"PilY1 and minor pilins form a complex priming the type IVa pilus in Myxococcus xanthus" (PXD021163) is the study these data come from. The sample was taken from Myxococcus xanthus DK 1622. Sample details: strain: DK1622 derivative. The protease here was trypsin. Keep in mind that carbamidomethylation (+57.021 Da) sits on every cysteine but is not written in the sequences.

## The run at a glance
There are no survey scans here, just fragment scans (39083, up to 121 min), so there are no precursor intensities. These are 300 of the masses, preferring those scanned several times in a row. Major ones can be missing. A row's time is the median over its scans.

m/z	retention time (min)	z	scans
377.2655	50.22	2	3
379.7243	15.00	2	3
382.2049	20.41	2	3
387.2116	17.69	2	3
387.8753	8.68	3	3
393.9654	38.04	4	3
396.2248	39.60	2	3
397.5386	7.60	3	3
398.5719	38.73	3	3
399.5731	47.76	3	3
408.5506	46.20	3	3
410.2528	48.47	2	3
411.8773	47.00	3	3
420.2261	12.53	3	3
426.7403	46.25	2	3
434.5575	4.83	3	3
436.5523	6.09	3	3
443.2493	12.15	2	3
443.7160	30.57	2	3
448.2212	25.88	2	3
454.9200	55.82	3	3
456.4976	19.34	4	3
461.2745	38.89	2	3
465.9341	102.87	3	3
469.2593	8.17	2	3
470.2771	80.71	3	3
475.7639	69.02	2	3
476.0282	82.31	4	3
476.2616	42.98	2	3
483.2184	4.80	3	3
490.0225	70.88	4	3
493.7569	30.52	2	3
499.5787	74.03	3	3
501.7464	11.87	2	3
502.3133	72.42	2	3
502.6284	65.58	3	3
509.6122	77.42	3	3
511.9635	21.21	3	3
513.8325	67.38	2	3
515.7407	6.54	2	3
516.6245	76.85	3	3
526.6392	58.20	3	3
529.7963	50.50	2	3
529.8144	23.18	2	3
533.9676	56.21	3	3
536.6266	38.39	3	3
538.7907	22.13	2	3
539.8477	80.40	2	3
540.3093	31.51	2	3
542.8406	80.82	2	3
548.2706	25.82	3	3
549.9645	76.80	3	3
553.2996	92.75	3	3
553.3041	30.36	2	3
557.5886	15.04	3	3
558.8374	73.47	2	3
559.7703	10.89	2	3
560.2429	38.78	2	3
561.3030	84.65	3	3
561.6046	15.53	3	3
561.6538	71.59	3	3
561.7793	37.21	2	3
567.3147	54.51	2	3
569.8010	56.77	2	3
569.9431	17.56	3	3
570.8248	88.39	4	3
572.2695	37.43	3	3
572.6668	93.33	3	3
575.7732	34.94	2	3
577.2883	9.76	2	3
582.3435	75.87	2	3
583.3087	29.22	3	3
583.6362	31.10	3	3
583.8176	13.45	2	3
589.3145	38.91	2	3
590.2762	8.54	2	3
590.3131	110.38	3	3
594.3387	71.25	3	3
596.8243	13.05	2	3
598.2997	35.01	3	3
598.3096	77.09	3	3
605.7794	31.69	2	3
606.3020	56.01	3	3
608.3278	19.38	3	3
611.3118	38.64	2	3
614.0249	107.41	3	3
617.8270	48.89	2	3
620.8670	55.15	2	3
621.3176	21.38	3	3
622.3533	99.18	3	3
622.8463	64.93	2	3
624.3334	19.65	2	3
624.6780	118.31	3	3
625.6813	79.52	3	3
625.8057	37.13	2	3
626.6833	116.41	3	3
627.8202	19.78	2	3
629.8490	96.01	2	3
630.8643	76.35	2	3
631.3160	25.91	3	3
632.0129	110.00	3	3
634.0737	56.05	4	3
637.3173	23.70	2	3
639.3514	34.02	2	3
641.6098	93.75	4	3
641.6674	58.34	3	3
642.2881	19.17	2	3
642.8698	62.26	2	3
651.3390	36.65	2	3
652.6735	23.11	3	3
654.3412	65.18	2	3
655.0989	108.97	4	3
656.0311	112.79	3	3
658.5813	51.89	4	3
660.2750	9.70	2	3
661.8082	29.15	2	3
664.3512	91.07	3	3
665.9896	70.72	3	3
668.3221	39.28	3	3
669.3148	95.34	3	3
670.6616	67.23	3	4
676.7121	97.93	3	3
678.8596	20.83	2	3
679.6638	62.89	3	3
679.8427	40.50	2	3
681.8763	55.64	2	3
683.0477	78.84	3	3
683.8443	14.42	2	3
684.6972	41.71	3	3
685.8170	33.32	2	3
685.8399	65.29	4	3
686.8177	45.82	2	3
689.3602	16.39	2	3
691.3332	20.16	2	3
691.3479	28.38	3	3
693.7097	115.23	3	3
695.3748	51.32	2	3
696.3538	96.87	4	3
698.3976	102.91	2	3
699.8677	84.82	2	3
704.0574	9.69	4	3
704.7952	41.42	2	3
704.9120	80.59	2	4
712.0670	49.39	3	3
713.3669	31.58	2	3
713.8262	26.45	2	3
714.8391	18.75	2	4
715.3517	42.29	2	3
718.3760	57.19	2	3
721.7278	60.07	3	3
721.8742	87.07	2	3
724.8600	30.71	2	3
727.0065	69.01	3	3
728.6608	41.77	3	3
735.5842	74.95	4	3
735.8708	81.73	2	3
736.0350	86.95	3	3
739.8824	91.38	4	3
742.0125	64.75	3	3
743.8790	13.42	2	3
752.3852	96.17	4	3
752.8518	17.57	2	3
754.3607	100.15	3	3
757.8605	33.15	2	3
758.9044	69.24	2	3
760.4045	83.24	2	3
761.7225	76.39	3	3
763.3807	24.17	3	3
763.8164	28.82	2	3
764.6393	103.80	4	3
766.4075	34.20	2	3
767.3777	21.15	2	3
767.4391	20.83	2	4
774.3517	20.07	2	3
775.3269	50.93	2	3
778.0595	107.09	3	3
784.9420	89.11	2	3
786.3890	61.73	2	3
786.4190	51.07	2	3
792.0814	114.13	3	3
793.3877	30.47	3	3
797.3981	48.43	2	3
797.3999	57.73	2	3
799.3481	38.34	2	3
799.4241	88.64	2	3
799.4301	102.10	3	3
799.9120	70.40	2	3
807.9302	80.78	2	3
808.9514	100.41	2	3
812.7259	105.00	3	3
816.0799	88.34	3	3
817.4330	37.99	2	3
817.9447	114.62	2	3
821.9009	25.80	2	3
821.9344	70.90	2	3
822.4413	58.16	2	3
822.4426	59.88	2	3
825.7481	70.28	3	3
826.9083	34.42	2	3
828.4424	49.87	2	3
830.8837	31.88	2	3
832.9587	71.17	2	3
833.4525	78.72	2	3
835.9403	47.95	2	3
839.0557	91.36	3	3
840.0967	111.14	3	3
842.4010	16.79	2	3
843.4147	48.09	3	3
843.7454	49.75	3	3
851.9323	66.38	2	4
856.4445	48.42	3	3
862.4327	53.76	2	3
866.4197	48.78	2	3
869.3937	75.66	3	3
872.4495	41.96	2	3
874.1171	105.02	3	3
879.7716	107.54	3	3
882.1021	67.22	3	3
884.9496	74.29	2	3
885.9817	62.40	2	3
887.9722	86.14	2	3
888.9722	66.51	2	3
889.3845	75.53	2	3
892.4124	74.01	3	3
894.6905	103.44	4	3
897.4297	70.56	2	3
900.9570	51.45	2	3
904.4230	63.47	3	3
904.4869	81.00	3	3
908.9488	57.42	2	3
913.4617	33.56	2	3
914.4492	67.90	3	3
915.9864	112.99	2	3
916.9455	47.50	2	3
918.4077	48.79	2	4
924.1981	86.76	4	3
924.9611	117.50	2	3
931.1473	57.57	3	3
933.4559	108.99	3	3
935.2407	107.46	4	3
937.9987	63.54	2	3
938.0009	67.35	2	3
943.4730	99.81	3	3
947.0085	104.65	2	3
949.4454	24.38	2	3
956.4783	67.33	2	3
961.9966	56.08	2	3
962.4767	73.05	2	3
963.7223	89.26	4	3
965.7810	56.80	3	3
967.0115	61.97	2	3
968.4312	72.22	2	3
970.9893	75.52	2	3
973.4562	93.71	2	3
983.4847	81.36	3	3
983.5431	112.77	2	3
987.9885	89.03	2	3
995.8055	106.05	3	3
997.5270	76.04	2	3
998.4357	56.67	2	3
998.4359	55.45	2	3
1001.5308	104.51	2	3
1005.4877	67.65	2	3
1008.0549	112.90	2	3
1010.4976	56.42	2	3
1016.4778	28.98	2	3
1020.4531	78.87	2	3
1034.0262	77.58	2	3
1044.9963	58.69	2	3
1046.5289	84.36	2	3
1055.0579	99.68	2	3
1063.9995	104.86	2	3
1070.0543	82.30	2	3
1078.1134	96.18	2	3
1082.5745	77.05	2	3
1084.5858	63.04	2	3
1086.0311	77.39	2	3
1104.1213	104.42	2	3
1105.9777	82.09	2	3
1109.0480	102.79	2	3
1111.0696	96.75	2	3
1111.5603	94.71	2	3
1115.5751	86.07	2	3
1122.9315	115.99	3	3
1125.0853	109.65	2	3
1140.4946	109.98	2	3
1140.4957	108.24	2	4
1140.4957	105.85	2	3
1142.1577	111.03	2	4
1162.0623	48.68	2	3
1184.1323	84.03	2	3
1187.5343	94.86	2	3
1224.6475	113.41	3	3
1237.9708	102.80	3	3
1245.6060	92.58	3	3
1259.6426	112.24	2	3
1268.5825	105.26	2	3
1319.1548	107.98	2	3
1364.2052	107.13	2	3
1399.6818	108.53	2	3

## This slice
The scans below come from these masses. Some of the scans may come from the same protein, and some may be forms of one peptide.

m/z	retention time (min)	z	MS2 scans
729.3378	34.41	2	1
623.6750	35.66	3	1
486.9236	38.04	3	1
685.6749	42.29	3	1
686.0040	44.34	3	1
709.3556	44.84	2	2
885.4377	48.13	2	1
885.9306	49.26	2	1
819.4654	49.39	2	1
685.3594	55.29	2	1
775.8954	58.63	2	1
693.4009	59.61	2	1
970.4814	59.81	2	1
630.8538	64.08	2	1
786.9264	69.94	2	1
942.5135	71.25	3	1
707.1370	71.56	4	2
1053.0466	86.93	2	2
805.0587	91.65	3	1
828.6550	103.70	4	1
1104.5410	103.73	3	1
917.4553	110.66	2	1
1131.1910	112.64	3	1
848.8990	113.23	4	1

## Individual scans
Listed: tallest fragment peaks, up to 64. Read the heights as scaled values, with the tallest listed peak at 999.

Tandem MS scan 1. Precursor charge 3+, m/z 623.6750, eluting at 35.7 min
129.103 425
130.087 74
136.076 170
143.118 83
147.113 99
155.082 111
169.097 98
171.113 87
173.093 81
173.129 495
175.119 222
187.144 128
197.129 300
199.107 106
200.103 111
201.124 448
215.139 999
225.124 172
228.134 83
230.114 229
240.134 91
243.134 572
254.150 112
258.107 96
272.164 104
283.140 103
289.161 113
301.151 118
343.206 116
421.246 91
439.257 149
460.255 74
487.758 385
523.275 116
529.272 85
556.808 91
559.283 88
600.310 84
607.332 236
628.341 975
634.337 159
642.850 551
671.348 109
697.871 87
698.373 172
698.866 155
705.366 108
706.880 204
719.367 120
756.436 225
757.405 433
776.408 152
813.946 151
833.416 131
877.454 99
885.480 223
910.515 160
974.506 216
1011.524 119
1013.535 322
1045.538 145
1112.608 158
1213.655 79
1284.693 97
ID: ELLTQATVQEKPASTRP (99%)
Source protein: Plasmanylethanolamine desaturase (carF, Q9AE87)
Explained peaks:
155.08: AT-H2O internal
169.10: PA internal
173.09: AT internal
173.13: TV-CO internal
200.10: QA internal
201.12: TV internal
215.14: a(2)
225.12: b(2)-H2O
228.13: VQ internal
230.11: TQ internal
243.13: b(2)
258.11: QE internal
283.14: TQA-H2O internal
301.15: TQA internal
439.26: b(4)-H2O
460.26: y(4)
556.81: y(10) 2+
607.33: y(11) 2+
628.34: y(6)
634.34: y(12)-NH3 2+
642.85: y(12) 2+
697.87: y(13)-H2O 2+
698.37: y(13)-NH3 2+
706.88: y(13) 2+
756.44: y(7)
757.41: b(7)
813.95: y(15) 2+
885.48: y(8)
1013.54: y(9)
1112.61: y(10)
1213.66: y(11)
1284.69: y(12)

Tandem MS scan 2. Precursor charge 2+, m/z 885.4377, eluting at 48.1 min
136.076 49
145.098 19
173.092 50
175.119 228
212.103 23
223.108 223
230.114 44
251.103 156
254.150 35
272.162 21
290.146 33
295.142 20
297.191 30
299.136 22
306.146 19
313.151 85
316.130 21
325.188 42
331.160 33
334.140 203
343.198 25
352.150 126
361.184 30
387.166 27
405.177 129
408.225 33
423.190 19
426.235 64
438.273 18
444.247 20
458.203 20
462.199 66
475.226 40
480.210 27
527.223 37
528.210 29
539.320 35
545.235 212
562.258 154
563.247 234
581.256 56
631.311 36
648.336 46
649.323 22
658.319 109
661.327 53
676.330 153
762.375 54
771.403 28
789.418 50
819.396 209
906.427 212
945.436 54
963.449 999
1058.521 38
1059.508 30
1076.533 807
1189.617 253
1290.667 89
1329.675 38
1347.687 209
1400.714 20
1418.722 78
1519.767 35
ID: SYTAGTILGSGTVSNADR (99%)
Source protein: Fumarylacetoacetate hydrolase (MXAN_6349, Q1CYQ0)
Explained peaks:
136.08: immonium Y
145.10: TA-CO internal
173.09: TA internal
175.12: y(1)
212.10: TAG-H2O internal
223.11: a(2)
230.11: TAG internal
251.10: b(2)
254.15: GTI-H2O internal
272.16: GTI internal
290.15: y(2)
331.16: TAGT internal
334.14: b(3)-H2O
343.20: AGTI internal
352.15: b(3)
361.18: y(3)
405.18: b(4)-H2O
423.19: b(4)
458.20: y(4)-NH3
462.20: b(5)-H2O
475.23: y(4)
480.21: b(5)
545.24: y(5)-NH3
562.26: y(5)
563.25: b(6)-H2O
581.26: b(6)
661.33: y(6)
676.33: b(7)-H2O
762.38: y(7)
789.42: b(8)-H2O
819.40: y(8)
906.43: y(9)
945.44: y(10)-H2O
963.45: y(10)
1058.52: y(11)-H2O
1059.51: y(11)-NH3
1076.53: y(11)
1189.62: y(12)
1290.67: y(13)
1329.68: y(14)-H2O
1347.69: y(14)
1400.71: y(15)-H2O
1418.72: y(15)
1519.77: y(16)

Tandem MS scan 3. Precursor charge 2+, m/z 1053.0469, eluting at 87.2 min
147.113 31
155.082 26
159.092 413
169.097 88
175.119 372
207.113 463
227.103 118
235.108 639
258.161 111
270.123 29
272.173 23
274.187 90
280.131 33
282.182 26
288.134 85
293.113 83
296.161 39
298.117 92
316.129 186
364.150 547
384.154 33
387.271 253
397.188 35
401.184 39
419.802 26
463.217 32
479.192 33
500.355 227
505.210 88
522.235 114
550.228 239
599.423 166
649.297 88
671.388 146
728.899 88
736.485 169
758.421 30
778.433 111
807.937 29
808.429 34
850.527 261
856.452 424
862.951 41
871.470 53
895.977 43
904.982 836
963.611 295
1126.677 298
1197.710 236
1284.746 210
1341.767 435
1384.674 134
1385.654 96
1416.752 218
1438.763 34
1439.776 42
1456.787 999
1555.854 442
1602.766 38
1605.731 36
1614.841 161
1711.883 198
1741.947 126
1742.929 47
ID: AYEWVDGSAYLNHVILVR (99%)
Source protein: Fumarylacetoacetate hydrolase (MXAN_6349, Q1CYQ0)
Explained peaks:
159.09: immonium W
175.12: y(1)
207.11: a(2)
235.11: b(2)
274.19: y(2)
288.13: EW-CO internal
293.11: YE internal
298.12: EW-H2O internal
316.13: EW internal
364.15: b(3)
387.27: y(3)
401.18: WVD internal
479.19: YEW internal
500.36: y(4)
522.24: a(4)
550.23: b(4)
599.42: y(5)
649.30: b(5)
671.39: y(12) 2+
728.90: y(13) 2+
736.49: y(6)
778.43: y(14) 2+
850.53: y(7)
862.95: y(15)-NH3 2+
871.47: y(15) 2+
963.61: y(8)
1126.68: y(9)
1197.71: y(10)
1284.75: y(11)
1341.77: y(12)
1438.76: y(13)-H2O
1439.78: y(13)-NH3
1456.79: y(13)
1555.85: y(14)
1605.73: b(14)
1741.95: y(15)

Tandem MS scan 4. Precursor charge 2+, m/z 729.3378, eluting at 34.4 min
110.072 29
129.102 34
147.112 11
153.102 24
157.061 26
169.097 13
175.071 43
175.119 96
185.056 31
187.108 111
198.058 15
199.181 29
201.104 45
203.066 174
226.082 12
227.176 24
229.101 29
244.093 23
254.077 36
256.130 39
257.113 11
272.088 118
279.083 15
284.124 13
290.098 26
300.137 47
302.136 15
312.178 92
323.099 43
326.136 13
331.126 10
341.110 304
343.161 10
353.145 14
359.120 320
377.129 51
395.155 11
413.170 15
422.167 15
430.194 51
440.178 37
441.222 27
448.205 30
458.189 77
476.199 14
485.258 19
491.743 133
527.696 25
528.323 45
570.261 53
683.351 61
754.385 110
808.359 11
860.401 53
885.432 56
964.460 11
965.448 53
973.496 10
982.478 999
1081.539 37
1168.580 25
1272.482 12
ID: DSSSVPMAIEEHR (99%)
Source protein: Tetratricopeptide repeat protein (MXAN_3438, Q1D6T8)
Explained peaks:
110.07: immonium H
169.10: SV-H2O internal
175.07: a(2)
175.12: y(1)
185.06: b(2)-H2O
187.11: SV internal
201.10: PM-CO internal
203.07: b(2)
229.10: PM internal
272.09: b(3)-H2O
290.10: b(3)
300.14: PMA internal
312.18: y(2)
359.12: b(4)-H2O
377.13: b(4)
441.22: y(3)
448.21: a(5)
458.19: b(5)-H2O
476.20: b(5)
491.74: y(8) 2+
570.26: y(4)
683.35: y(5)
754.39: y(6)
885.43: y(7)
964.46: y(8)-H2O
965.45: y(8)-NH3
982.48: y(8)
1081.54: y(9)
1168.58: y(10)

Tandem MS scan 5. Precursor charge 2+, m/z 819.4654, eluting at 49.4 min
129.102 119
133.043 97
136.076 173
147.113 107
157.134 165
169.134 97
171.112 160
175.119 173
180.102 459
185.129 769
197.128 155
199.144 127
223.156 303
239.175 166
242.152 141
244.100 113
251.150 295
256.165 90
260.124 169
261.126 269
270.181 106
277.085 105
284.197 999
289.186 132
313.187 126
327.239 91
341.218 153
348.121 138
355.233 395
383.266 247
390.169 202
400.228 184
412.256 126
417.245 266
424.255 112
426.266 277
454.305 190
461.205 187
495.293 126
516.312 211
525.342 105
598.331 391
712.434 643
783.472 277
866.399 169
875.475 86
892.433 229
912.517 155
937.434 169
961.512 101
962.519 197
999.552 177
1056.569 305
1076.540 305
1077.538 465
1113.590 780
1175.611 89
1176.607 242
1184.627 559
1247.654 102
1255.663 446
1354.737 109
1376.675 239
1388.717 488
ID: ALVVAAGGSEAPVVQAAK (99%)
Source protein: Plasmanylethanolamine desaturase (carF, Q9AE87)
Explained peaks:
129.10: y(1)-H2O
147.11: y(1)
157.13: a(2)
169.13: PV-CO internal
171.11: VA internal
185.13: b(2)
197.13: PV internal
199.14: VV internal
242.15: VAA internal
270.18: VVA internal
284.20: b(3)
289.19: y(3)
341.22: VVAA internal
383.27: b(4)
417.25: y(4)
424.26: PVVQ internal
454.31: b(5)
495.29: PVVQA internal
516.31: y(5)
525.34: b(6)
712.43: y(7)
783.47: y(8)
912.52: y(9)
999.55: y(10)
1056.57: y(11)
1113.59: y(12)
1184.63: y(13)
1255.66: y(14)
1354.74: y(15)

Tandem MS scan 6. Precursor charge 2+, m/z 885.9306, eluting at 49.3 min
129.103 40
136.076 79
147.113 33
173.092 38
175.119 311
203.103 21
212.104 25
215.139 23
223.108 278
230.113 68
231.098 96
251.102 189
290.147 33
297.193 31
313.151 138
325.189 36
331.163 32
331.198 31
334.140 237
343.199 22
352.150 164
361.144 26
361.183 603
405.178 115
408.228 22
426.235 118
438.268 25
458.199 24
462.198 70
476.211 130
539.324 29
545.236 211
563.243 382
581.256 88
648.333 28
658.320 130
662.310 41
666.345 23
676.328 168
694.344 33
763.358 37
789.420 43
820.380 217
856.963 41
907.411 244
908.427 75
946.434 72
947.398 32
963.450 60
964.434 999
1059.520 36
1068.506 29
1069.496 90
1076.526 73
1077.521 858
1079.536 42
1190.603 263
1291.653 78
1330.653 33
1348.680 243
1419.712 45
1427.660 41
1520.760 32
Compared with scan 2, the neutral mass is about 0.99 Da heavier. The peaks in common include that scan's b(2), b(3), b(6), y(1), y(2) and y(3). Shifted by that mass: that scan's y(4) to 476.21, y(5) to 563.24, y(6) to 662.31, y(7) to 763.36, y(8) to 820.38.
ID: SYTAGTILGSGTVSN[Deamidated]ADR (99%)
Source protein: Fumarylacetoacetate hydrolase (MXAN_6349, Q1CYQ0)
Explained peaks:
136.08: immonium Y
173.09: TA internal
175.12: y(1)
212.10: TAG-H2O internal
215.14: TI internal
223.11: a(2)
230.11: TAG internal
251.10: b(2)
290.15: y(2)
331.16: TAGT internal
334.14: b(3)-H2O
343.20: AGTI internal
352.15: b(3)
361.18: y(3)
405.18: b(4)-H2O
458.20: y(4)-H2O
462.20: b(5)-H2O
476.21: y(4)
545.24: y(5)-H2O
563.24: y(5)
581.26: b(6)
662.31: y(6)
666.35: a(7)
676.33: b(7)-H2O
694.34: b(7)
763.36: y(7)
789.42: b(8)-H2O
820.38: y(8)
907.41: y(9)
946.43: y(10)-H2O
947.40: y(10)-NH3
964.43: y(10)
1059.52: y(11)-H2O
1077.52: y(11)
1190.60: y(12)
1291.65: y(13)
1330.65: y(14)-H2O
1348.68: y(14)
1419.71: y(15)
1520.76: y(16)

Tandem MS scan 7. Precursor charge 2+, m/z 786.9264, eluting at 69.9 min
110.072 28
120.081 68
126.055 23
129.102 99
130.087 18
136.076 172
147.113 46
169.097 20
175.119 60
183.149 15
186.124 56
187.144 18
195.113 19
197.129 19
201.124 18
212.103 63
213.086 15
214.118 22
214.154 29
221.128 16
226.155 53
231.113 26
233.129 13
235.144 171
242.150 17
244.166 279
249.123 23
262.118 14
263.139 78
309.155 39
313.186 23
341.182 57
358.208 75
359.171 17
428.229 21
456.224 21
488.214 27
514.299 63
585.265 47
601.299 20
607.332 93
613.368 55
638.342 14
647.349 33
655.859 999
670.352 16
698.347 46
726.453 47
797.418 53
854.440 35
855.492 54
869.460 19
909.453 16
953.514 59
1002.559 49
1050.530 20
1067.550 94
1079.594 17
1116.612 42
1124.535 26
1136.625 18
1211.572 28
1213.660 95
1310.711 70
ID: VYPPNFEIVGVNPK (99%)
Source protein: Tetratricopeptide repeat protein (MXAN_3438, Q1D6T8)
Explained peaks:
120.08: immonium F
129.10: y(1)-H2O
130.09: y(1)-NH3
136.08: immonium Y
147.11: y(1)
186.12: VN-CO internal
195.11: PP internal
212.10: PN internal
214.12: VN internal
226.16: y(2)-H2O
235.14: a(2)
244.17: y(2)
262.12: NF internal
263.14: b(2)
309.16: PPN internal
341.18: y(3)-NH3
358.21: y(3)
359.17: PNF internal
456.22: PPNF internal
488.21: PNFE internal
514.30: y(5)
585.27: PPNFE internal
601.30: PNFEI internal
607.33: y(11) 2+
613.37: y(6)
647.35: y(12)-NH3 2+
655.86: y(12) 2+
698.35: PPNFEI internal
726.45: y(7)
855.49: y(8)
1002.56: y(9)
1116.61: y(10)
1213.66: y(11)
1310.71: y(12)

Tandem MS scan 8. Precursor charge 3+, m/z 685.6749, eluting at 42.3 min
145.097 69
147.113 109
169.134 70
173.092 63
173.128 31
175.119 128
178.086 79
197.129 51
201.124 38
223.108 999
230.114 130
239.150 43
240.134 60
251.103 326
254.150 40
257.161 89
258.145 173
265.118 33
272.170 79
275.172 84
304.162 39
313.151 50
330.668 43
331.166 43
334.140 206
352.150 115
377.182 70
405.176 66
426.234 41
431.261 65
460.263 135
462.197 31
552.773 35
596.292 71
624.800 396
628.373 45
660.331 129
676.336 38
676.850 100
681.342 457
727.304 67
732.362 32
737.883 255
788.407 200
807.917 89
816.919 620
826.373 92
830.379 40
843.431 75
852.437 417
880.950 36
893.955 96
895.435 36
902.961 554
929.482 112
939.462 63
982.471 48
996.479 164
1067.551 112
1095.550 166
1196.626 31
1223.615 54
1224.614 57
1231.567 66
Relative to scan 2, this peptide measures about 285.14 Da heavier. The peaks in common include that scan's b(2), b(3) and y(1).
ID: SYTAGTILGSGTVSNADRER (99%)
Source protein: Fumarylacetoacetate hydrolase (MXAN_6349, Q1CYQ0)
Explained peaks:
145.10: TA-CO internal
173.09: TA internal
173.13: TV-CO internal
175.12: y(1)
201.12: TV internal
223.11: a(2)
230.11: TAG internal
240.13: LGS-H2O internal
251.10: b(2)
258.15: LGS internal
265.12: YT internal
304.16: y(2)
334.14: b(3)-H2O
352.15: b(3)
405.18: b(4)-H2O
460.26: y(3)
462.20: b(5)-H2O
552.77: y(10) 2+
596.29: y(11) 2+
624.80: y(12) 2+
676.34: b(7)-H2O
681.34: y(13) 2+
737.88: y(14) 2+
788.41: y(15) 2+
807.92: y(16)-H2O 2+
816.92: y(16) 2+
830.38: y(7)-NH3
843.43: y(17)-H2O 2+
852.44: y(17) 2+
893.96: y(18)-H2O 2+
902.96: y(18) 2+
1231.57: y(12)-NH3

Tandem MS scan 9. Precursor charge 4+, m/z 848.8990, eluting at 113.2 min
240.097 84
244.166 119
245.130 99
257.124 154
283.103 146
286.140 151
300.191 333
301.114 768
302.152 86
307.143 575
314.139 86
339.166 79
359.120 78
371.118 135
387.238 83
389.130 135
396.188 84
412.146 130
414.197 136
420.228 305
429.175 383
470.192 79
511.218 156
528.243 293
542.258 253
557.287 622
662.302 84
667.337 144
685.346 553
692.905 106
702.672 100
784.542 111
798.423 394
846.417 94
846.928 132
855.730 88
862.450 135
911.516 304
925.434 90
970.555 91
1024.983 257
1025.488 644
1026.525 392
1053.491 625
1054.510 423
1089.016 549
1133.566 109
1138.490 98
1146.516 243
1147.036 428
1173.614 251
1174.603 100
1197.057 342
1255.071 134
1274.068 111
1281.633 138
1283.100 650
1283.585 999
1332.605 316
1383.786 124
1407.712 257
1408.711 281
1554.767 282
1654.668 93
ID: SVLN[Deamidated]GQQVGDTDAGPEMHFSFFDLIQHLCK as its M+1 isotope (80%)
Source protein: Fumarylacetoacetate hydrolase (MXAN_6349, Q1CYQ0), if the peptide is right
Explained peaks:
257.12: QQ internal
286.14: LN[Deamidated]G internal
300.19: b(3)
301.11: N[Deamidated]GQ internal
307.14: y(2)
389.13: GDTD internal
414.20: LN[Deamidated]GQ internal
420.23: y(3)
429.18: N[Deamidated]GQQ internal
557.29: y(4)
685.35: y(5)
702.67: y(17) 3+
798.42: y(6)
846.42: y(13) 2+
855.73: y(22) 3+
911.52: y(7)
1024.98: y(16) 2+
1025.49: y(16) 2+ isotope
1026.53: y(8)
1053.49: y(17) 2+
1089.02: y(18) 2+
1146.52: y(19) 2+
1173.61: y(9)
1197.06: y(20) 2+
1274.07: y(22)-H2O 2+
1283.10: y(22) 2+
1332.61: y(23) 2+
1407.71: y(11)
1408.71: y(11) isotope
1554.77: y(12)

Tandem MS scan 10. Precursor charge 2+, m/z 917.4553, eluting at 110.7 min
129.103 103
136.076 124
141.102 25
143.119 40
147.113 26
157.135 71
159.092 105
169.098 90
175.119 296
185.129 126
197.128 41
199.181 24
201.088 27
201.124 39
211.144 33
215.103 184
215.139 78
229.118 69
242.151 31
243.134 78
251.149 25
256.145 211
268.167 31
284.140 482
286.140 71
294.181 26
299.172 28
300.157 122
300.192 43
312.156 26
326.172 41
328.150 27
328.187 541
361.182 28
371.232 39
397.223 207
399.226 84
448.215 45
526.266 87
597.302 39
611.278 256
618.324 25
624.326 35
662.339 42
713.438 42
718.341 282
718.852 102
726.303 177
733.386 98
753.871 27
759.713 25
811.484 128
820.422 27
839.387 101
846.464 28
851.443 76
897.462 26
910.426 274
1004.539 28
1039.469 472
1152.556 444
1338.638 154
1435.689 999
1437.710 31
ID: VDLAPWLEALDYSADR (50%); VDLAPWLEAIDYSADR (50%)
I/L variants: identical fragment masses.
Source protein: Tetratricopeptide repeat protein (MXAN_3438, Q1D6T8)
Explained peaks (first sequence):
136.08: immonium Y
141.10: AP-CO internal
157.14: LA-CO internal
159.09: immonium W
169.10: AP internal
175.12: y(1)
185.13: LA internal
201.09: EA internal
201.12: DL-CO internal
215.10: b(2)
215.14: LE-CO internal
229.12: DL internal
243.13: LE internal
256.15: PW-CO internal
284.14: PW internal
300.16: DLA internal
300.19: a(3)
328.19: b(3)
361.18: y(3)
371.23: a(4)
397.22: PWL internal
399.23: b(4)
448.22: y(4)
526.27: PWLE internal
597.30: PWLEA internal
611.28: y(5)
718.34: y(12) 2+
726.30: y(6)
753.87: y(13) 2+
839.39: y(7)
910.43: y(8)
1039.47: y(9)
1152.56: y(10)
1338.64: y(11)
1435.69: y(12)

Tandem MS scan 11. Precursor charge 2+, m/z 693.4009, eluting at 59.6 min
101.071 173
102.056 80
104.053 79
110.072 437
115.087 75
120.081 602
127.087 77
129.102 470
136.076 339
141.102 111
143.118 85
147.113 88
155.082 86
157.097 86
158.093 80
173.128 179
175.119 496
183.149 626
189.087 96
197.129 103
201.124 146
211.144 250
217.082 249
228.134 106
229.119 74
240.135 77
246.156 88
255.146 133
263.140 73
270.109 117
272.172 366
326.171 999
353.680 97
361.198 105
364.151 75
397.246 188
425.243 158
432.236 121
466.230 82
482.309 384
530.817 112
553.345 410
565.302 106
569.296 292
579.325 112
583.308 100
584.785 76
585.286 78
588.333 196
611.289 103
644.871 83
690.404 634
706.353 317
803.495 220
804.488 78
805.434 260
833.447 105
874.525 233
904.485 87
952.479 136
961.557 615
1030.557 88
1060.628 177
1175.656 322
ID: PLDVSALHAPLPR (99%)
Source protein: Fumarylacetoacetate hydrolase (MXAN_6349, Q1CYQ0)
Explained peaks:
110.07: immonium H
158.09: y(1)-NH3
175.12: y(1)
183.15: a(2)
201.12: LD-CO internal
211.14: b(2)
229.12: LD internal
255.15: y(2)-NH3
272.17: y(2)
326.17: b(3)
397.25: a(4)
425.24: b(4)
482.31: y(4)
530.82: y(10) 2+
553.35: y(5)
565.30: b(6)-H2O
579.33: y(11)-H2O 2+
583.31: b(6)
588.33: y(11) 2+
644.87: y(12) 2+
690.40: y(6)
803.50: y(7)
833.45: b(8)
874.53: y(8)
904.49: b(9)
961.56: y(9)
1060.63: y(10)
1175.66: y(11)

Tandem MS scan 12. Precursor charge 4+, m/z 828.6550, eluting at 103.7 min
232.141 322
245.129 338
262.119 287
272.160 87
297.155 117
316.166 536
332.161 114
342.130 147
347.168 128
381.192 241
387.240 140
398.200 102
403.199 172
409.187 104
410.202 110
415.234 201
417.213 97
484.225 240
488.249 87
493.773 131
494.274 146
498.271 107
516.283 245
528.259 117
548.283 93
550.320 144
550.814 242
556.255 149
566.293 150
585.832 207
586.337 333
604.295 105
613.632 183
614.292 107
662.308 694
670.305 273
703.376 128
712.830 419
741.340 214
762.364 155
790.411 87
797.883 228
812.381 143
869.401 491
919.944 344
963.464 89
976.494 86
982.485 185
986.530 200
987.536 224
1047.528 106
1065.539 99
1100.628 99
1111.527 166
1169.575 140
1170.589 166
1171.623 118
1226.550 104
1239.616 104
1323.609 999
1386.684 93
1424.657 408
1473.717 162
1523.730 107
ID: GFGFFQSKPATAFSPFAVTPDELGAAWHDGR (99%)
Source protein: Fumarylacetoacetate hydrolase (MXAN_6349, Q1CYQ0)
Explained peaks:
232.14: y(2)
245.13: PF internal
262.12: b(3)
272.16: AVT internal
316.17: PFA internal
332.16: FSP internal
342.13: PDE internal
347.17: y(3)
381.19: a(4)
409.19: b(4)
415.23: PFAV internal
484.23: y(4)
488.25: PATAF internal
528.26: a(5)
556.26: b(5)
613.63: y(17) 3+
662.31: y(12) 2+
670.31: y(5)
712.83: y(13) 2+
741.34: y(6)
762.36: y(14) 2+
797.88: y(15) 2+
812.38: y(7)
869.40: y(8)
919.94: y(17) 2+
963.46: y(18) 2+
982.49: y(9)
1111.53: y(10)
1226.55: y(11)
1239.62: b(12)
1323.61: y(12)
1386.68: b(13)
1424.66: y(13)
1473.72: b(14)
1523.73: y(14)
Another precursor seems to contribute: MTGLLTQVAALAAAPAPAQTPASATAS/3 at m/z 827.77, with b(4) 403.20, b(5) 516.28, y(7) 604.30, b(10) 986.53, y(13) 1169.58

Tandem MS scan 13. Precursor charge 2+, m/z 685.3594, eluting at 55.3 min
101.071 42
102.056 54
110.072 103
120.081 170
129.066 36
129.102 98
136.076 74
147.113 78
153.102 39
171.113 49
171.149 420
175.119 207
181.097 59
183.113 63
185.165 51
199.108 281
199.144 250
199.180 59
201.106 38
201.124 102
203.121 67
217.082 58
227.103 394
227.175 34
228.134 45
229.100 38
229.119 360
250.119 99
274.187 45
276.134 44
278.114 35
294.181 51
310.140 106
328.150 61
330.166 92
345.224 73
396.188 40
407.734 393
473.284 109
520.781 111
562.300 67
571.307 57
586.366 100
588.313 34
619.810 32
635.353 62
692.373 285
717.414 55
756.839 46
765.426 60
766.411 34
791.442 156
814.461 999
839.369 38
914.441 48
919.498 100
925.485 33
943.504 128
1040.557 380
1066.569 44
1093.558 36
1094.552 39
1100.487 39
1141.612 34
ID: LDTPEPMIQAVR (99%)
Source protein: Tetratricopeptide repeat protein (MXAN_3438, Q1D6T8)
Explained peaks:
101.07: immonium Q
102.06: immonium E
171.11: AV internal
175.12: y(1)
181.10: TP-H2O internal
199.11: TP internal
201.11: PM-CO internal
201.12: a(2)
217.08: DT internal
227.10: PE internal
229.10: PM internal
229.12: b(2)
274.19: y(2)
310.14: TPE-H2O internal
328.15: TPE internal
330.17: b(3)
345.22: y(3)
407.73: y(7) 2+
473.28: y(4)
520.78: y(9) 2+
562.30: y(10)-H2O 2+
571.31: y(10) 2+
586.37: y(5)
619.81: y(11)-H2O 2+
717.41: y(6)
814.46: y(7)
925.49: y(8)-H2O
943.50: y(8)
1040.56: y(9)
1141.61: y(10)

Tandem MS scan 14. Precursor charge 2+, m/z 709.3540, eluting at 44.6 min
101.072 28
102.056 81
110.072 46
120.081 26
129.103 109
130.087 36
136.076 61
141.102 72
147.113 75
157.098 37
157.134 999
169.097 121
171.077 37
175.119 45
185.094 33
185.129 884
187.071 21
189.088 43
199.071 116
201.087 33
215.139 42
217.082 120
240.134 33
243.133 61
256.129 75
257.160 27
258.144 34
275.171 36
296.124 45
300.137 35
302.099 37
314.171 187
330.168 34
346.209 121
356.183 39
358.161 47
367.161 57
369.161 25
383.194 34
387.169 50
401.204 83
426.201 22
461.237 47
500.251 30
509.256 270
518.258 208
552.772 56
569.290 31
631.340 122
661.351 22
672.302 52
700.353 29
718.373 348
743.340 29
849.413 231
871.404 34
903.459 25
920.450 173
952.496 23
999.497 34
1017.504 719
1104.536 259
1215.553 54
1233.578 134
ID: ALESPAMSLGDAQK (99%)
Source protein: Tetratricopeptide repeat protein (MXAN_3438, Q1D6T8)
Explained peaks:
101.07: immonium Q
102.06: immonium E
129.10: y(1)-H2O
130.09: y(1)-NH3
141.10: PA-CO internal
147.11: y(1)
157.10: SP-CO internal
157.13: a(2)
169.10: PA internal
185.09: SP internal
185.13: b(2)
187.07: DA internal
189.09: ES-CO internal
199.07: ES-H2O internal
215.14: LE-CO internal
217.08: ES internal
243.13: LE internal
256.13: SPA internal
257.16: y(2)-H2O
258.14: y(2)-NH3
275.17: y(2)
300.14: PAM internal
314.17: b(3)
330.17: LES internal
346.21: y(3)
383.19: b(4)-H2O
387.17: SPAM internal
401.20: b(4)
461.24: y(4)
500.25: y(5)-H2O
509.26: y(10) 2+
518.26: y(5)
552.77: y(11) 2+
569.29: b(6)
631.34: y(6)
700.35: prec-H2O 2+
718.37: y(7)
849.41: y(8)
920.45: y(9)
999.50: y(10)-H2O
1017.50: y(10)
1104.54: y(11)
1233.58: y(12)

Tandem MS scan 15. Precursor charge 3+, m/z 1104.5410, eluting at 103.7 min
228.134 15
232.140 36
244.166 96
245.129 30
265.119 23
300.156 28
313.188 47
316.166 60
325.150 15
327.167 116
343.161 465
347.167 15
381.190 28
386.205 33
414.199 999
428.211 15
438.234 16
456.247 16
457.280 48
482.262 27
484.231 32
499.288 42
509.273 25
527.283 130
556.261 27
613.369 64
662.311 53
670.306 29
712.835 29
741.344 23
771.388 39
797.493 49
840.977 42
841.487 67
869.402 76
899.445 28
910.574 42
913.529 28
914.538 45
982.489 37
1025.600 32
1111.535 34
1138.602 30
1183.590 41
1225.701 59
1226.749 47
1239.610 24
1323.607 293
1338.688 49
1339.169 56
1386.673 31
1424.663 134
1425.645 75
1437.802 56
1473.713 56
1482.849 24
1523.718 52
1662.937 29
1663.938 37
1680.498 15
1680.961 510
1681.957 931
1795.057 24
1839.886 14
The same neutral mass as scan 12, at another charge and at about the same time. The peaks in common include that scan's y(8), y(9), y(10), y(12), y(12) 2+, y(13), y(13) 2+ and y(14).
ID: GFGFFQSKPATAFSPFAVTPDELGAAWHDGR (99%)
Source protein: Fumarylacetoacetate hydrolase (MXAN_6349, Q1CYQ0)
Explained peaks:
232.14: y(2)
347.17: y(3)
484.23: y(4)
556.26: b(5)
662.31: y(12) 2+
670.31: y(5)
712.84: y(13) 2+
741.34: y(6)
869.40: y(8)
899.45: b(8)
982.49: y(9)
1111.54: y(10)
1239.61: b(12)
1323.61: y(12)
1386.67: b(13)
1424.66: y(13)
1473.71: b(14)
1523.72: y(14)
Another precursor seems to contribute: DVQAIPTGSISLDIALGVGGVPK/2 at m/z 1104.12, with y(2) 244.17, b(3) 343.16, b(4) 414.20, y(5) 457.28, b(5) 527.28, y(7) 613.37, y(9) 797.49, y(10) 910.57, y(11) 1025.60, y(16) 1482.85, y(18) 1680.96

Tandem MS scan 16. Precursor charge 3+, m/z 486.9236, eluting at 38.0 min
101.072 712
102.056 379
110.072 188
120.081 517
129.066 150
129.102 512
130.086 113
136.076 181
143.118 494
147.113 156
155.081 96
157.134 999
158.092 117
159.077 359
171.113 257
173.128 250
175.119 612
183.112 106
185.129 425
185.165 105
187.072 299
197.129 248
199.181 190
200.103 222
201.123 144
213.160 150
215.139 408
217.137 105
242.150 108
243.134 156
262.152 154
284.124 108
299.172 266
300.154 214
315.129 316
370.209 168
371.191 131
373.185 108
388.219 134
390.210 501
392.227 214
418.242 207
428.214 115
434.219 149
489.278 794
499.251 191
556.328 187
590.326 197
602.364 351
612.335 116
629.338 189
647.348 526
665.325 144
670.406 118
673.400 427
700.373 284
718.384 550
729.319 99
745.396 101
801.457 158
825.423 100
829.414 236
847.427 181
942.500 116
ID: ALDAQLEAGTVQSR (99%)
Source protein: Fumarylacetoacetate hydrolase (MXAN_6349, Q1CYQ0)
Explained peaks:
101.07: immonium Q
102.06: immonium E
157.13: a(2)
158.09: y(1)-NH3
175.12: y(1)
185.13: b(2)
262.15: y(2)
300.15: b(3)
315.13: DAQ internal
371.19: b(4)
373.19: y(3)-NH3
390.21: y(3)
428.21: LDAQ internal
489.28: y(4)
499.25: b(5)
590.33: y(5)
612.34: b(6)
629.34: y(6)-H2O
647.35: y(6)
700.37: y(7)-H2O
718.38: y(7)
829.41: y(8)-H2O
847.43: y(8)
942.50: y(9)-H2O

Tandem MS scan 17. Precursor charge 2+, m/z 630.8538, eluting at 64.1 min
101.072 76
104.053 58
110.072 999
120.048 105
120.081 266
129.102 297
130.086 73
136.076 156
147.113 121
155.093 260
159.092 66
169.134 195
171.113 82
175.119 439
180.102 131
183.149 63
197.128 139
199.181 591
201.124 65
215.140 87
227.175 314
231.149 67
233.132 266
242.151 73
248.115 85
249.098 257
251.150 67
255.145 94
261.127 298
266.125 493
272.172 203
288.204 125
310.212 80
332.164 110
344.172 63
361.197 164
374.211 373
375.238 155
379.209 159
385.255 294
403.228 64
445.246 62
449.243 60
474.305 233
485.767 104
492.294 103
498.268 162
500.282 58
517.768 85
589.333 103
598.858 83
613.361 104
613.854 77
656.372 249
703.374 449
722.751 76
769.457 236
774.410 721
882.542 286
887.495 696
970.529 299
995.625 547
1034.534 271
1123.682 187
ID: LLM[Oxidation]LANDVSLR (99%)
Source protein: Fumarylacetoacetate hydrolase (MXAN_6349, Q1CYQ0)
Explained peaks:
104.05: immonium M
175.12: y(1)
199.18: a(2)
227.18: b(2)
288.20: y(2)
310.21: b(3)-CH4SO
332.16: M[Oxidation]LA internal
374.21: b(3)
375.24: y(3)
445.25: LM[Oxidation]LA internal
474.31: y(4)
485.77: y(9)-CH4SO 2+
517.77: y(9) 2+
589.33: y(5)
598.86: prec-CH4SO 2+
703.37: y(6)
774.41: y(7)
887.50: y(8)
970.53: y(9)-CH4SO
1034.53: y(9)

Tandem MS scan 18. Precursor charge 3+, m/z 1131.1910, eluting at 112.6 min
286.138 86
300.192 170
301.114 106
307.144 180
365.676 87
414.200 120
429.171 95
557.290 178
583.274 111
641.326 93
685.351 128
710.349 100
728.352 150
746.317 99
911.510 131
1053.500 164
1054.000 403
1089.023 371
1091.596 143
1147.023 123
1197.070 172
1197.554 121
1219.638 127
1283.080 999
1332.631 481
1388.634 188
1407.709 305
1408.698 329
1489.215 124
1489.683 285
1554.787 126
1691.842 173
ID: SVLN[Deamidated]GQQVGDTDAGPEMHFSFFDLIQHLCK (55%); SVLNGQ[Deamidated]QVGDTDAGPEMHFSFFDLIQHLCK (30%); SVLNGQQ[Deamidated]VGDTDAGPEMHFSFFDLIQHLCK (5%)
Source protein: Fumarylacetoacetate hydrolase (MXAN_6349, Q1CYQ0)
Explained peaks (first sequence):
286.14: LN[Deamidated]G internal
300.19: b(3)
301.11: N[Deamidated]GQ internal
307.14: y(2)
414.20: LN[Deamidated]GQ internal
429.17: N[Deamidated]GQQ internal
557.29: y(4)
583.27: b(6)-NH3
685.35: y(5)
710.35: b(7)-H2O
728.35: b(7)
911.51: y(7)
1053.50: y(17) 2+
1054.00: y(17) 2+ isotope
1089.02: y(18) 2+
1197.07: y(20) 2+
1197.55: b(12)-H2O
1283.08: y(22) 2+
1332.63: y(23) 2+
1407.71: y(11)
1554.79: y(12)
1691.84: y(13)

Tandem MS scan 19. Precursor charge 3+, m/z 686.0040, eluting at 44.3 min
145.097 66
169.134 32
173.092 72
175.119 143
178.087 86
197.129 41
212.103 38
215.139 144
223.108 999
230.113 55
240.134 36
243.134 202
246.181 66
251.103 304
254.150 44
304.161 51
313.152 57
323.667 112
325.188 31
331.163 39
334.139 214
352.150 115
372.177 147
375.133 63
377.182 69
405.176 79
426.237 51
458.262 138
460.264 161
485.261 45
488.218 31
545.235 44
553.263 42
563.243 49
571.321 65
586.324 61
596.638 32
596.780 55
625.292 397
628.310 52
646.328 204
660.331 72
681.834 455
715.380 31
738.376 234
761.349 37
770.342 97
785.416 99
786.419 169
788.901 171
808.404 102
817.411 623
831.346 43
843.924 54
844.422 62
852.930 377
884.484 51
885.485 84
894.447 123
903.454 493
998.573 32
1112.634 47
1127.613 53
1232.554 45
Compared with scan 8, the neutral mass is about 0.99 Da heavier. Shared peaks include that scan's b(2), b(3), y(1), y(2) and y(3). Moved by the same mass, divided by the ion's charge: that scan's y(10) 2+ to 553.26, y(11) 2+ to 596.78, y(12) 2+ to 625.29, y(13) 2+ to 681.83, y(14) 2+ to 738.38.
ID: SYTAGTILGSGTVSN[Deamidated]ADRER (99%)
Source protein: Fumarylacetoacetate hydrolase (MXAN_6349, Q1CYQ0)
Explained peaks:
145.10: TA-CO internal
173.09: TA internal
175.12: y(1)
197.13: TI-H2O internal
212.10: TAG-H2O internal
215.14: TI internal
223.11: a(2)
230.11: TAG internal
251.10: b(2)
304.16: y(2)
323.67: y(5) 2+
331.16: TAGT internal
334.14: b(3)-H2O
352.15: b(3)
372.18: y(6)-H2O 2+
405.18: b(4)-H2O
460.26: y(3)
553.26: y(10) 2+
563.24: b(6)-H2O
596.78: y(11) 2+
625.29: y(12) 2+
628.31: y(5)-H2O
646.33: y(5)
681.83: y(13) 2+
738.38: y(14) 2+
761.35: y(6)
788.90: y(15) 2+
808.40: y(16)-H2O 2+
817.41: y(16) 2+
843.92: y(17)-H2O 2+
844.42: y(17)-NH3 2+
852.93: y(17) 2+
894.45: y(18)-H2O 2+
903.45: y(18) 2+
1232.55: y(12)-NH3

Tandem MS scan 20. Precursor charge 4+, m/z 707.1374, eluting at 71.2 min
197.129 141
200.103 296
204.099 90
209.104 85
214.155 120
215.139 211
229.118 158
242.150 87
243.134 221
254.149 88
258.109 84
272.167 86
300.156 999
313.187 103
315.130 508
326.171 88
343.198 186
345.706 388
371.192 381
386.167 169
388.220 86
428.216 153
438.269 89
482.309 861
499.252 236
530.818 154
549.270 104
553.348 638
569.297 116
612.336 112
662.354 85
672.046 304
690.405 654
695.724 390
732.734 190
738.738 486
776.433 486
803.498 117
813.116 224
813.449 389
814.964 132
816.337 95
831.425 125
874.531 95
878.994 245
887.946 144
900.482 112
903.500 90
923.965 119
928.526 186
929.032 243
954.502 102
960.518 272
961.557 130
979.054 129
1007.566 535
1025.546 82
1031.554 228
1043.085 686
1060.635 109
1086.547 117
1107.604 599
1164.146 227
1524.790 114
Against scan 16, the neutral mass is about 1366.77 Da heavier. Recurring here: that scan's b(3), b(4), b(5) and b(6).
ID: ALDAQLEAGTVQSRPLDVSALHAPLPR (99%)
Source protein: Fumarylacetoacetate hydrolase (MXAN_6349, Q1CYQ0)
Explained peaks:
200.10: AQ internal
209.10: HA internal
214.16: QL-CO internal
215.14: LE-CO internal
229.12: LD internal
242.15: QL internal
243.13: LE internal
258.11: EAG internal
300.16: b(3)
313.19: AQL internal
315.13: DAQ internal
326.17: PLD internal
343.20: a(4)
345.71: y(6) 2+
371.19: b(4)
428.22: LDAQ internal
482.31: y(4)
499.25: b(5)
530.82: y(10) 2+
553.35: y(5)
612.34: b(6)
672.05: y(19) 3+
690.41: y(6)
695.72: y(20) 3+
738.74: y(21) 3+
776.43: y(22) 3+
814.96: y(15) 2+
874.53: y(8)
878.99: y(16) 2+
928.53: y(17) 2+
929.03: y(17) 2+ isotope
961.56: y(9)
979.05: y(18) 2+
1007.57: y(19) 2+
1043.09: y(20) 2+
1060.64: y(10)
1107.60: y(21) 2+
1164.15: y(22) 2+

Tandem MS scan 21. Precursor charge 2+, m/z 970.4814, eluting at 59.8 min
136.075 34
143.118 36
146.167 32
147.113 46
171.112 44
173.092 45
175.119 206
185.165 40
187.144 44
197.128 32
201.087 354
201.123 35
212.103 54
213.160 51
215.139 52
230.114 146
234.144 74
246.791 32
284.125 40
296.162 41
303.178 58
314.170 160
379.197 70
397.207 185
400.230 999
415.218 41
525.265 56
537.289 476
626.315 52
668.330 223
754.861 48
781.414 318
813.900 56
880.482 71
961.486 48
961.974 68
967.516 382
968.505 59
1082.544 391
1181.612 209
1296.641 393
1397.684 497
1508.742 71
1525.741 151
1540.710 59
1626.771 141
ID: EALTQTDVDSVLMHPGAR (99%)
Source protein: Tetratricopeptide repeat protein (MXAN_3438, Q1D6T8)
Explained peaks:
173.09: a(2)
175.12: y(1)
185.17: VL-CO internal
187.14: LT-CO internal
197.13: LT-H2O internal
201.09: b(2)
212.10: TQ-H2O internal
213.16: VL internal
215.14: LT internal
230.11: TQ internal
296.16: b(3)-H2O
303.18: y(3)
314.17: b(3)
397.21: b(4)-H2O
400.23: y(4)
415.22: b(4)
525.27: b(5)-H2O
537.29: y(5)
626.32: b(6)-H2O
668.33: y(6)
754.86: y(14)-NH3 2+
781.41: y(7)
813.90: y(15) 2+
880.48: y(8)
961.97: prec-NH3 2+
967.52: y(9)
1082.54: y(10)
1181.61: y(11)
1296.64: y(12)
1397.68: y(13)
1525.74: y(14)

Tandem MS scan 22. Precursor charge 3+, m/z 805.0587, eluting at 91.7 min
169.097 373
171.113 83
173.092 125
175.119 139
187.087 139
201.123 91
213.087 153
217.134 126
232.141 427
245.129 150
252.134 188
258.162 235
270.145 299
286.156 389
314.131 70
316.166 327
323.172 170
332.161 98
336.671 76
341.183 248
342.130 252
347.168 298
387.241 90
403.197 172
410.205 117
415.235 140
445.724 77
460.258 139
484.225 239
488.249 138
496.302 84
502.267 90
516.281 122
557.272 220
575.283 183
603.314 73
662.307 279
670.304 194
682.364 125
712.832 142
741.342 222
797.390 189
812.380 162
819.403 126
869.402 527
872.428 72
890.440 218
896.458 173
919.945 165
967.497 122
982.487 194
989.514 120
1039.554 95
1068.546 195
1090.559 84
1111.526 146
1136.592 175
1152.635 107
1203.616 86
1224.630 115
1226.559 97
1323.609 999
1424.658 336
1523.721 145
Relative to scan 12, the neutral mass is about 898.44 Da lighter. Shared peaks include that scan's y(10), y(11), y(12), y(12) 2+, y(13), y(13) 2+, y(14) and y(17) 2+. Shifted by that mass: scan 12's b(12) to 341.18 (b(4) here), b(13) to 488.25 (b(5) here), b(14) to 575.28 (b(6) here).
ID: PATAFSPFAVTPDELGAAWHDGR (99%)
Source protein: Fumarylacetoacetate hydrolase (MXAN_6349, Q1CYQ0)
Explained peaks:
169.10: b(2)
171.11: AV internal
173.09: AT internal
175.12: y(1)
201.12: VT internal
213.09: PD internal
217.13: PF-CO internal
232.14: y(2)
245.13: PF internal
252.13: b(3)-H2O
270.15: b(3)
316.17: PFA internal
323.17: b(4)-H2O
332.16: FSP internal
341.18: b(4)
342.13: PDE internal
347.17: y(3)
403.20: AFSP internal
415.24: PFAV internal
460.26: a(5)
484.23: y(4)
488.25: b(5)
516.28: PFAVT internal
557.27: b(6)-H2O
575.28: b(6)
662.31: y(12) 2+
670.30: y(5)
712.83: y(13) 2+
741.34: y(6)
812.38: y(7)
819.40: b(8)
869.40: y(8)
872.43: b(9)-H2O
890.44: b(9)
919.95: y(17) 2+
982.49: y(9)
989.51: b(10)
1090.56: b(11)
1111.53: y(10)
1226.56: y(11)
1323.61: y(12)
1424.66: y(13)
1523.72: y(14)

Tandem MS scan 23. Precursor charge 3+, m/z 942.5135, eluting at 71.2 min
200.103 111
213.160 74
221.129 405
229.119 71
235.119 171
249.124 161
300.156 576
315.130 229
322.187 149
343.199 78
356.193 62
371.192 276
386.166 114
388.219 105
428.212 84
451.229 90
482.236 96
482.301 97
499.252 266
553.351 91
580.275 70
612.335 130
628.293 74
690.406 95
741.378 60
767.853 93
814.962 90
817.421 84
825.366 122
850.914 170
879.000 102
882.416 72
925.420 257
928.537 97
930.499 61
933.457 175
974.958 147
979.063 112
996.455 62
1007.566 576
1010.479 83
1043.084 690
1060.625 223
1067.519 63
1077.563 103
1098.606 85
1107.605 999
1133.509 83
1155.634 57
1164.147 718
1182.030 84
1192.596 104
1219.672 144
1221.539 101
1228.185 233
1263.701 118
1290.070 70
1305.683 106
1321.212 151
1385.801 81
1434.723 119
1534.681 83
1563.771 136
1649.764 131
Same neutral mass as scan 20, at another charge and at about the same time. Recurring here: scan 20's y(15) 2+, y(16) 2+, y(17) 2+, y(18) 2+, y(19) 2+, y(20) 2+, y(21) 2+ and y(22) 2+.
ID: ALDAQLEAGTVQSRPLDVSALHAPLPR (99%)
Source protein: Fumarylacetoacetate hydrolase (MXAN_6349, Q1CYQ0)
Explained peaks:
200.10: AQ internal
229.12: LD internal
300.16: b(3)
315.13: DAQ internal
322.19: ALH internal
343.20: a(4)
371.19: b(4)
428.21: LDAQ internal
482.30: y(4)
499.25: b(5)
553.35: y(5)
612.34: b(6)
690.41: y(6)
741.38: b(7)
814.96: y(15) 2+
817.42: b(16)-NH3 2+
879.00: y(16) 2+
928.54: y(17) 2+
979.06: y(18) 2+
1007.57: y(19) 2+
1043.08: y(20) 2+
1060.63: y(10)
1098.61: y(21)-H2O 2+
1107.61: y(21) 2+
1155.63: y(22)-NH3 2+
1164.15: y(22) 2+
1219.67: y(23)-NH3 2+
1228.19: y(23) 2+
1263.70: y(24) 2+
1321.21: y(25) 2+
1385.80: y(13)

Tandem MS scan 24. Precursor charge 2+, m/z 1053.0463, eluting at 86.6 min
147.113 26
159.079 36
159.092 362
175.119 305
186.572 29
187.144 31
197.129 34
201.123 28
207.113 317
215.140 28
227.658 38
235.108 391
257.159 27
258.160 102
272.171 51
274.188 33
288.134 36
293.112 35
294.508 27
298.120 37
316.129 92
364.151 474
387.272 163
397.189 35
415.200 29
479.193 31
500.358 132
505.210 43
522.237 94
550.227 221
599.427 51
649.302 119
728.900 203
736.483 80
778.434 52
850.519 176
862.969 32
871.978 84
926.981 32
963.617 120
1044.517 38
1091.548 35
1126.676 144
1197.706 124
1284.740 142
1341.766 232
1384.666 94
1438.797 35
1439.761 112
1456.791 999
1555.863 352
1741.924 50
Same precursor as scan 3. The peaks in common include scan 3's y(9), y(10), y(11), y(12), y(13), y(13) 2+, y(14) and y(14) 2+.
ID: AYEWVDGSAYLNHVILVR (99%)
Source protein: Fumarylacetoacetate hydrolase (MXAN_6349, Q1CYQ0)
Explained peaks:
159.09: immonium W
175.12: y(1)
207.11: a(2)
235.11: b(2)
257.16: y(2)-NH3
274.19: y(2)
288.13: EW-CO internal
293.11: YE internal
298.12: EW-H2O internal
316.13: EW internal
364.15: b(3)
387.27: y(3)
397.19: EWV-H2O internal
415.20: EWV internal
479.19: YEW internal
500.36: y(4)
522.24: a(4)
550.23: b(4)
599.43: y(5)
649.30: b(5)
728.90: y(13) 2+
736.48: y(6)
778.43: y(14) 2+
850.52: y(7)
862.97: y(15)-NH3 2+
926.98: y(16)-H2O 2+
963.62: y(8)
1126.68: y(9)
1197.71: y(10)
1284.74: y(11)
1341.77: y(12)
1439.76: y(13)-NH3
1456.79: y(13)
1555.86: y(14)

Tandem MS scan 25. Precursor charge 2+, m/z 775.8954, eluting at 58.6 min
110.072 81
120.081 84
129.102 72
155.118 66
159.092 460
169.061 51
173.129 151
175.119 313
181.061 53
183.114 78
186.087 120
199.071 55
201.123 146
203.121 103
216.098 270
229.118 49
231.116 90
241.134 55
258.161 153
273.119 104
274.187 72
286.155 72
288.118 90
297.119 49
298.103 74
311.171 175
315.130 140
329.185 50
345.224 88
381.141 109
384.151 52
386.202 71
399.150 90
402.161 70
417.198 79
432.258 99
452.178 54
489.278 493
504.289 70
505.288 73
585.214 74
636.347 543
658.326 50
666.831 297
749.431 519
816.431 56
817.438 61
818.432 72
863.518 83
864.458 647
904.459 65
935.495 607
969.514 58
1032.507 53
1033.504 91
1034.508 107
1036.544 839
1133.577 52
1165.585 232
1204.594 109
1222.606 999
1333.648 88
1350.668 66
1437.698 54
ID: LSQGETADLFGSAVR (99%)
Source protein: Tetratricopeptide repeat protein (MXAN_3438, Q1D6T8)
Explained peaks:
120.08: immonium F
173.13: a(2)
175.12: y(1)
183.11: b(2)-H2O
186.09: QG internal
201.12: b(2)
216.10: SQ internal
229.12: DL internal
273.12: SQG internal
274.19: y(2)
288.12: GET internal
297.12: QGE-H2O internal
311.17: b(3)-H2O
315.13: QGE internal
329.19: b(3)
345.22: y(3)
386.20: b(4)
402.16: SQGE internal
432.26: y(4)
489.28: y(5)
636.35: y(6)
666.83: y(13)-H2O 2+
749.43: y(7)
864.46: y(8)
935.50: y(9)
1036.54: y(10)
1165.59: y(11)
1204.59: y(12)-H2O
1222.61: y(12)
1333.65: y(13)-NH3
1350.67: y(13)
1437.70: y(14)

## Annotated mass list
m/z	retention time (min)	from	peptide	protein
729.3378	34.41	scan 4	DSSSVPMAIEEHR	Tetratricopeptide repeat protein (Q1D6T8)
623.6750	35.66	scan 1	ELLTQATVQEKPASTRP	carF
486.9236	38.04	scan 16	ALDAQLEAGTVQSR	Fumarylacetoacetate hydrolase (Q1CYQ0)
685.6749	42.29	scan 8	SYTAGTILGSGTVSNADRER	Fumarylacetoacetate hydrolase (Q1CYQ0)
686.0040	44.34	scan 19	SYTAGTILGSGTVSN[Deamidated]ADRER	Fumarylacetoacetate hydrolase (Q1CYQ0)
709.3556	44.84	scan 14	ALESPAMSLGDAQK	Tetratricopeptide repeat protein (Q1D6T8)
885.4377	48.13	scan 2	SYTAGTILGSGTVSNADR	Fumarylacetoacetate hydrolase (Q1CYQ0)
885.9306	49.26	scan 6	SYTAGTILGSGTVSN[Deamidated]ADR	Fumarylacetoacetate hydrolase (Q1CYQ0)
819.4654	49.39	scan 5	ALVVAAGGSEAPVVQAAK	carF
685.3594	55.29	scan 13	LDTPEPMIQAVR	Tetratricopeptide repeat protein (Q1D6T8)
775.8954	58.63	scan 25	LSQGETADLFGSAVR	Tetratricopeptide repeat protein (Q1D6T8)
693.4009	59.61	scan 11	PLDVSALHAPLPR	Fumarylacetoacetate hydrolase (Q1CYQ0)
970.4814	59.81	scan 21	EALTQTDVDSVLMHPGAR	Tetratricopeptide repeat protein (Q1D6T8)
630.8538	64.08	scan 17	LLM[Oxidation]LANDVSLR	Fumarylacetoacetate hydrolase (Q1CYQ0)
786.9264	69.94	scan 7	VYPPNFEIVGVNPK	Tetratricopeptide repeat protein (Q1D6T8)
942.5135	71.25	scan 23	ALDAQLEAGTVQSRPLDVSALHAPLPR	Fumarylacetoacetate hydrolase (Q1CYQ0)
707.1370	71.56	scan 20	ALDAQLEAGTVQSRPLDVSALHAPLPR	Fumarylacetoacetate hydrolase (Q1CYQ0)
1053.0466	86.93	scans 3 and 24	AYEWVDGSAYLNHVILVR	Fumarylacetoacetate hydrolase (Q1CYQ0)
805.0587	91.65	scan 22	PATAFSPFAVTPDELGAAWHDGR	Fumarylacetoacetate hydrolase (Q1CYQ0)
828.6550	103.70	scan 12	GFGFFQSKPATAFSPFAVTPDELGAAWHDGR	Fumarylacetoacetate hydrolase (Q1CYQ0)
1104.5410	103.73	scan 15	GFGFFQSKPATAFSPFAVTPDELGAAWHDGR	Fumarylacetoacetate hydrolase (Q1CYQ0)
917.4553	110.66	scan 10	VDLAPWLEALDYSADR (I or L uncertain)	Tetratricopeptide repeat protein (Q1D6T8)
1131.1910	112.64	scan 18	SVLN[Deamidated]GQQVGDTDAGPEMHFSFFDLIQHLCK (uncertain)	Fumarylacetoacetate hydrolase (Q1CYQ0)
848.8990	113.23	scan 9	SVLN[Deamidated]GQQVGDTDAGPEMHFSFFDLIQHLCK as its M+1 isotope (uncertain)	Fumarylacetoacetate hydrolase (Q1CYQ0), if the peptide is right

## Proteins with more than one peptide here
- Scans 1 and 5: 2 peptides of Plasmanylethanolamine desaturase (carF, Q9AE87). These scans cover residues 247-281 of its 281 residues.
- Scans 2, 3, 6, 8, 11, 12, 15, 16, 17, 18, 19, 20, 22, 23 and 24: 10 peptides of Fumarylacetoacetate hydrolase (MXAN_6349, Q1CYQ0). These scans cover residues 51-95, 164-174, 184-214, 221-250 and 253-272 of its 326 residues. Scan 9 may belong here too.
- Scans 4, 7, 10, 13, 14, 21 and 25: 7 peptides of Tetratricopeptide repeat protein (MXAN_3438, Q1D6T8). These scans cover residues 1347-1359, 1422-1439, 1456-1469, 1551-1565, 1596-1625 and 1653-1664 of its 1692 residues.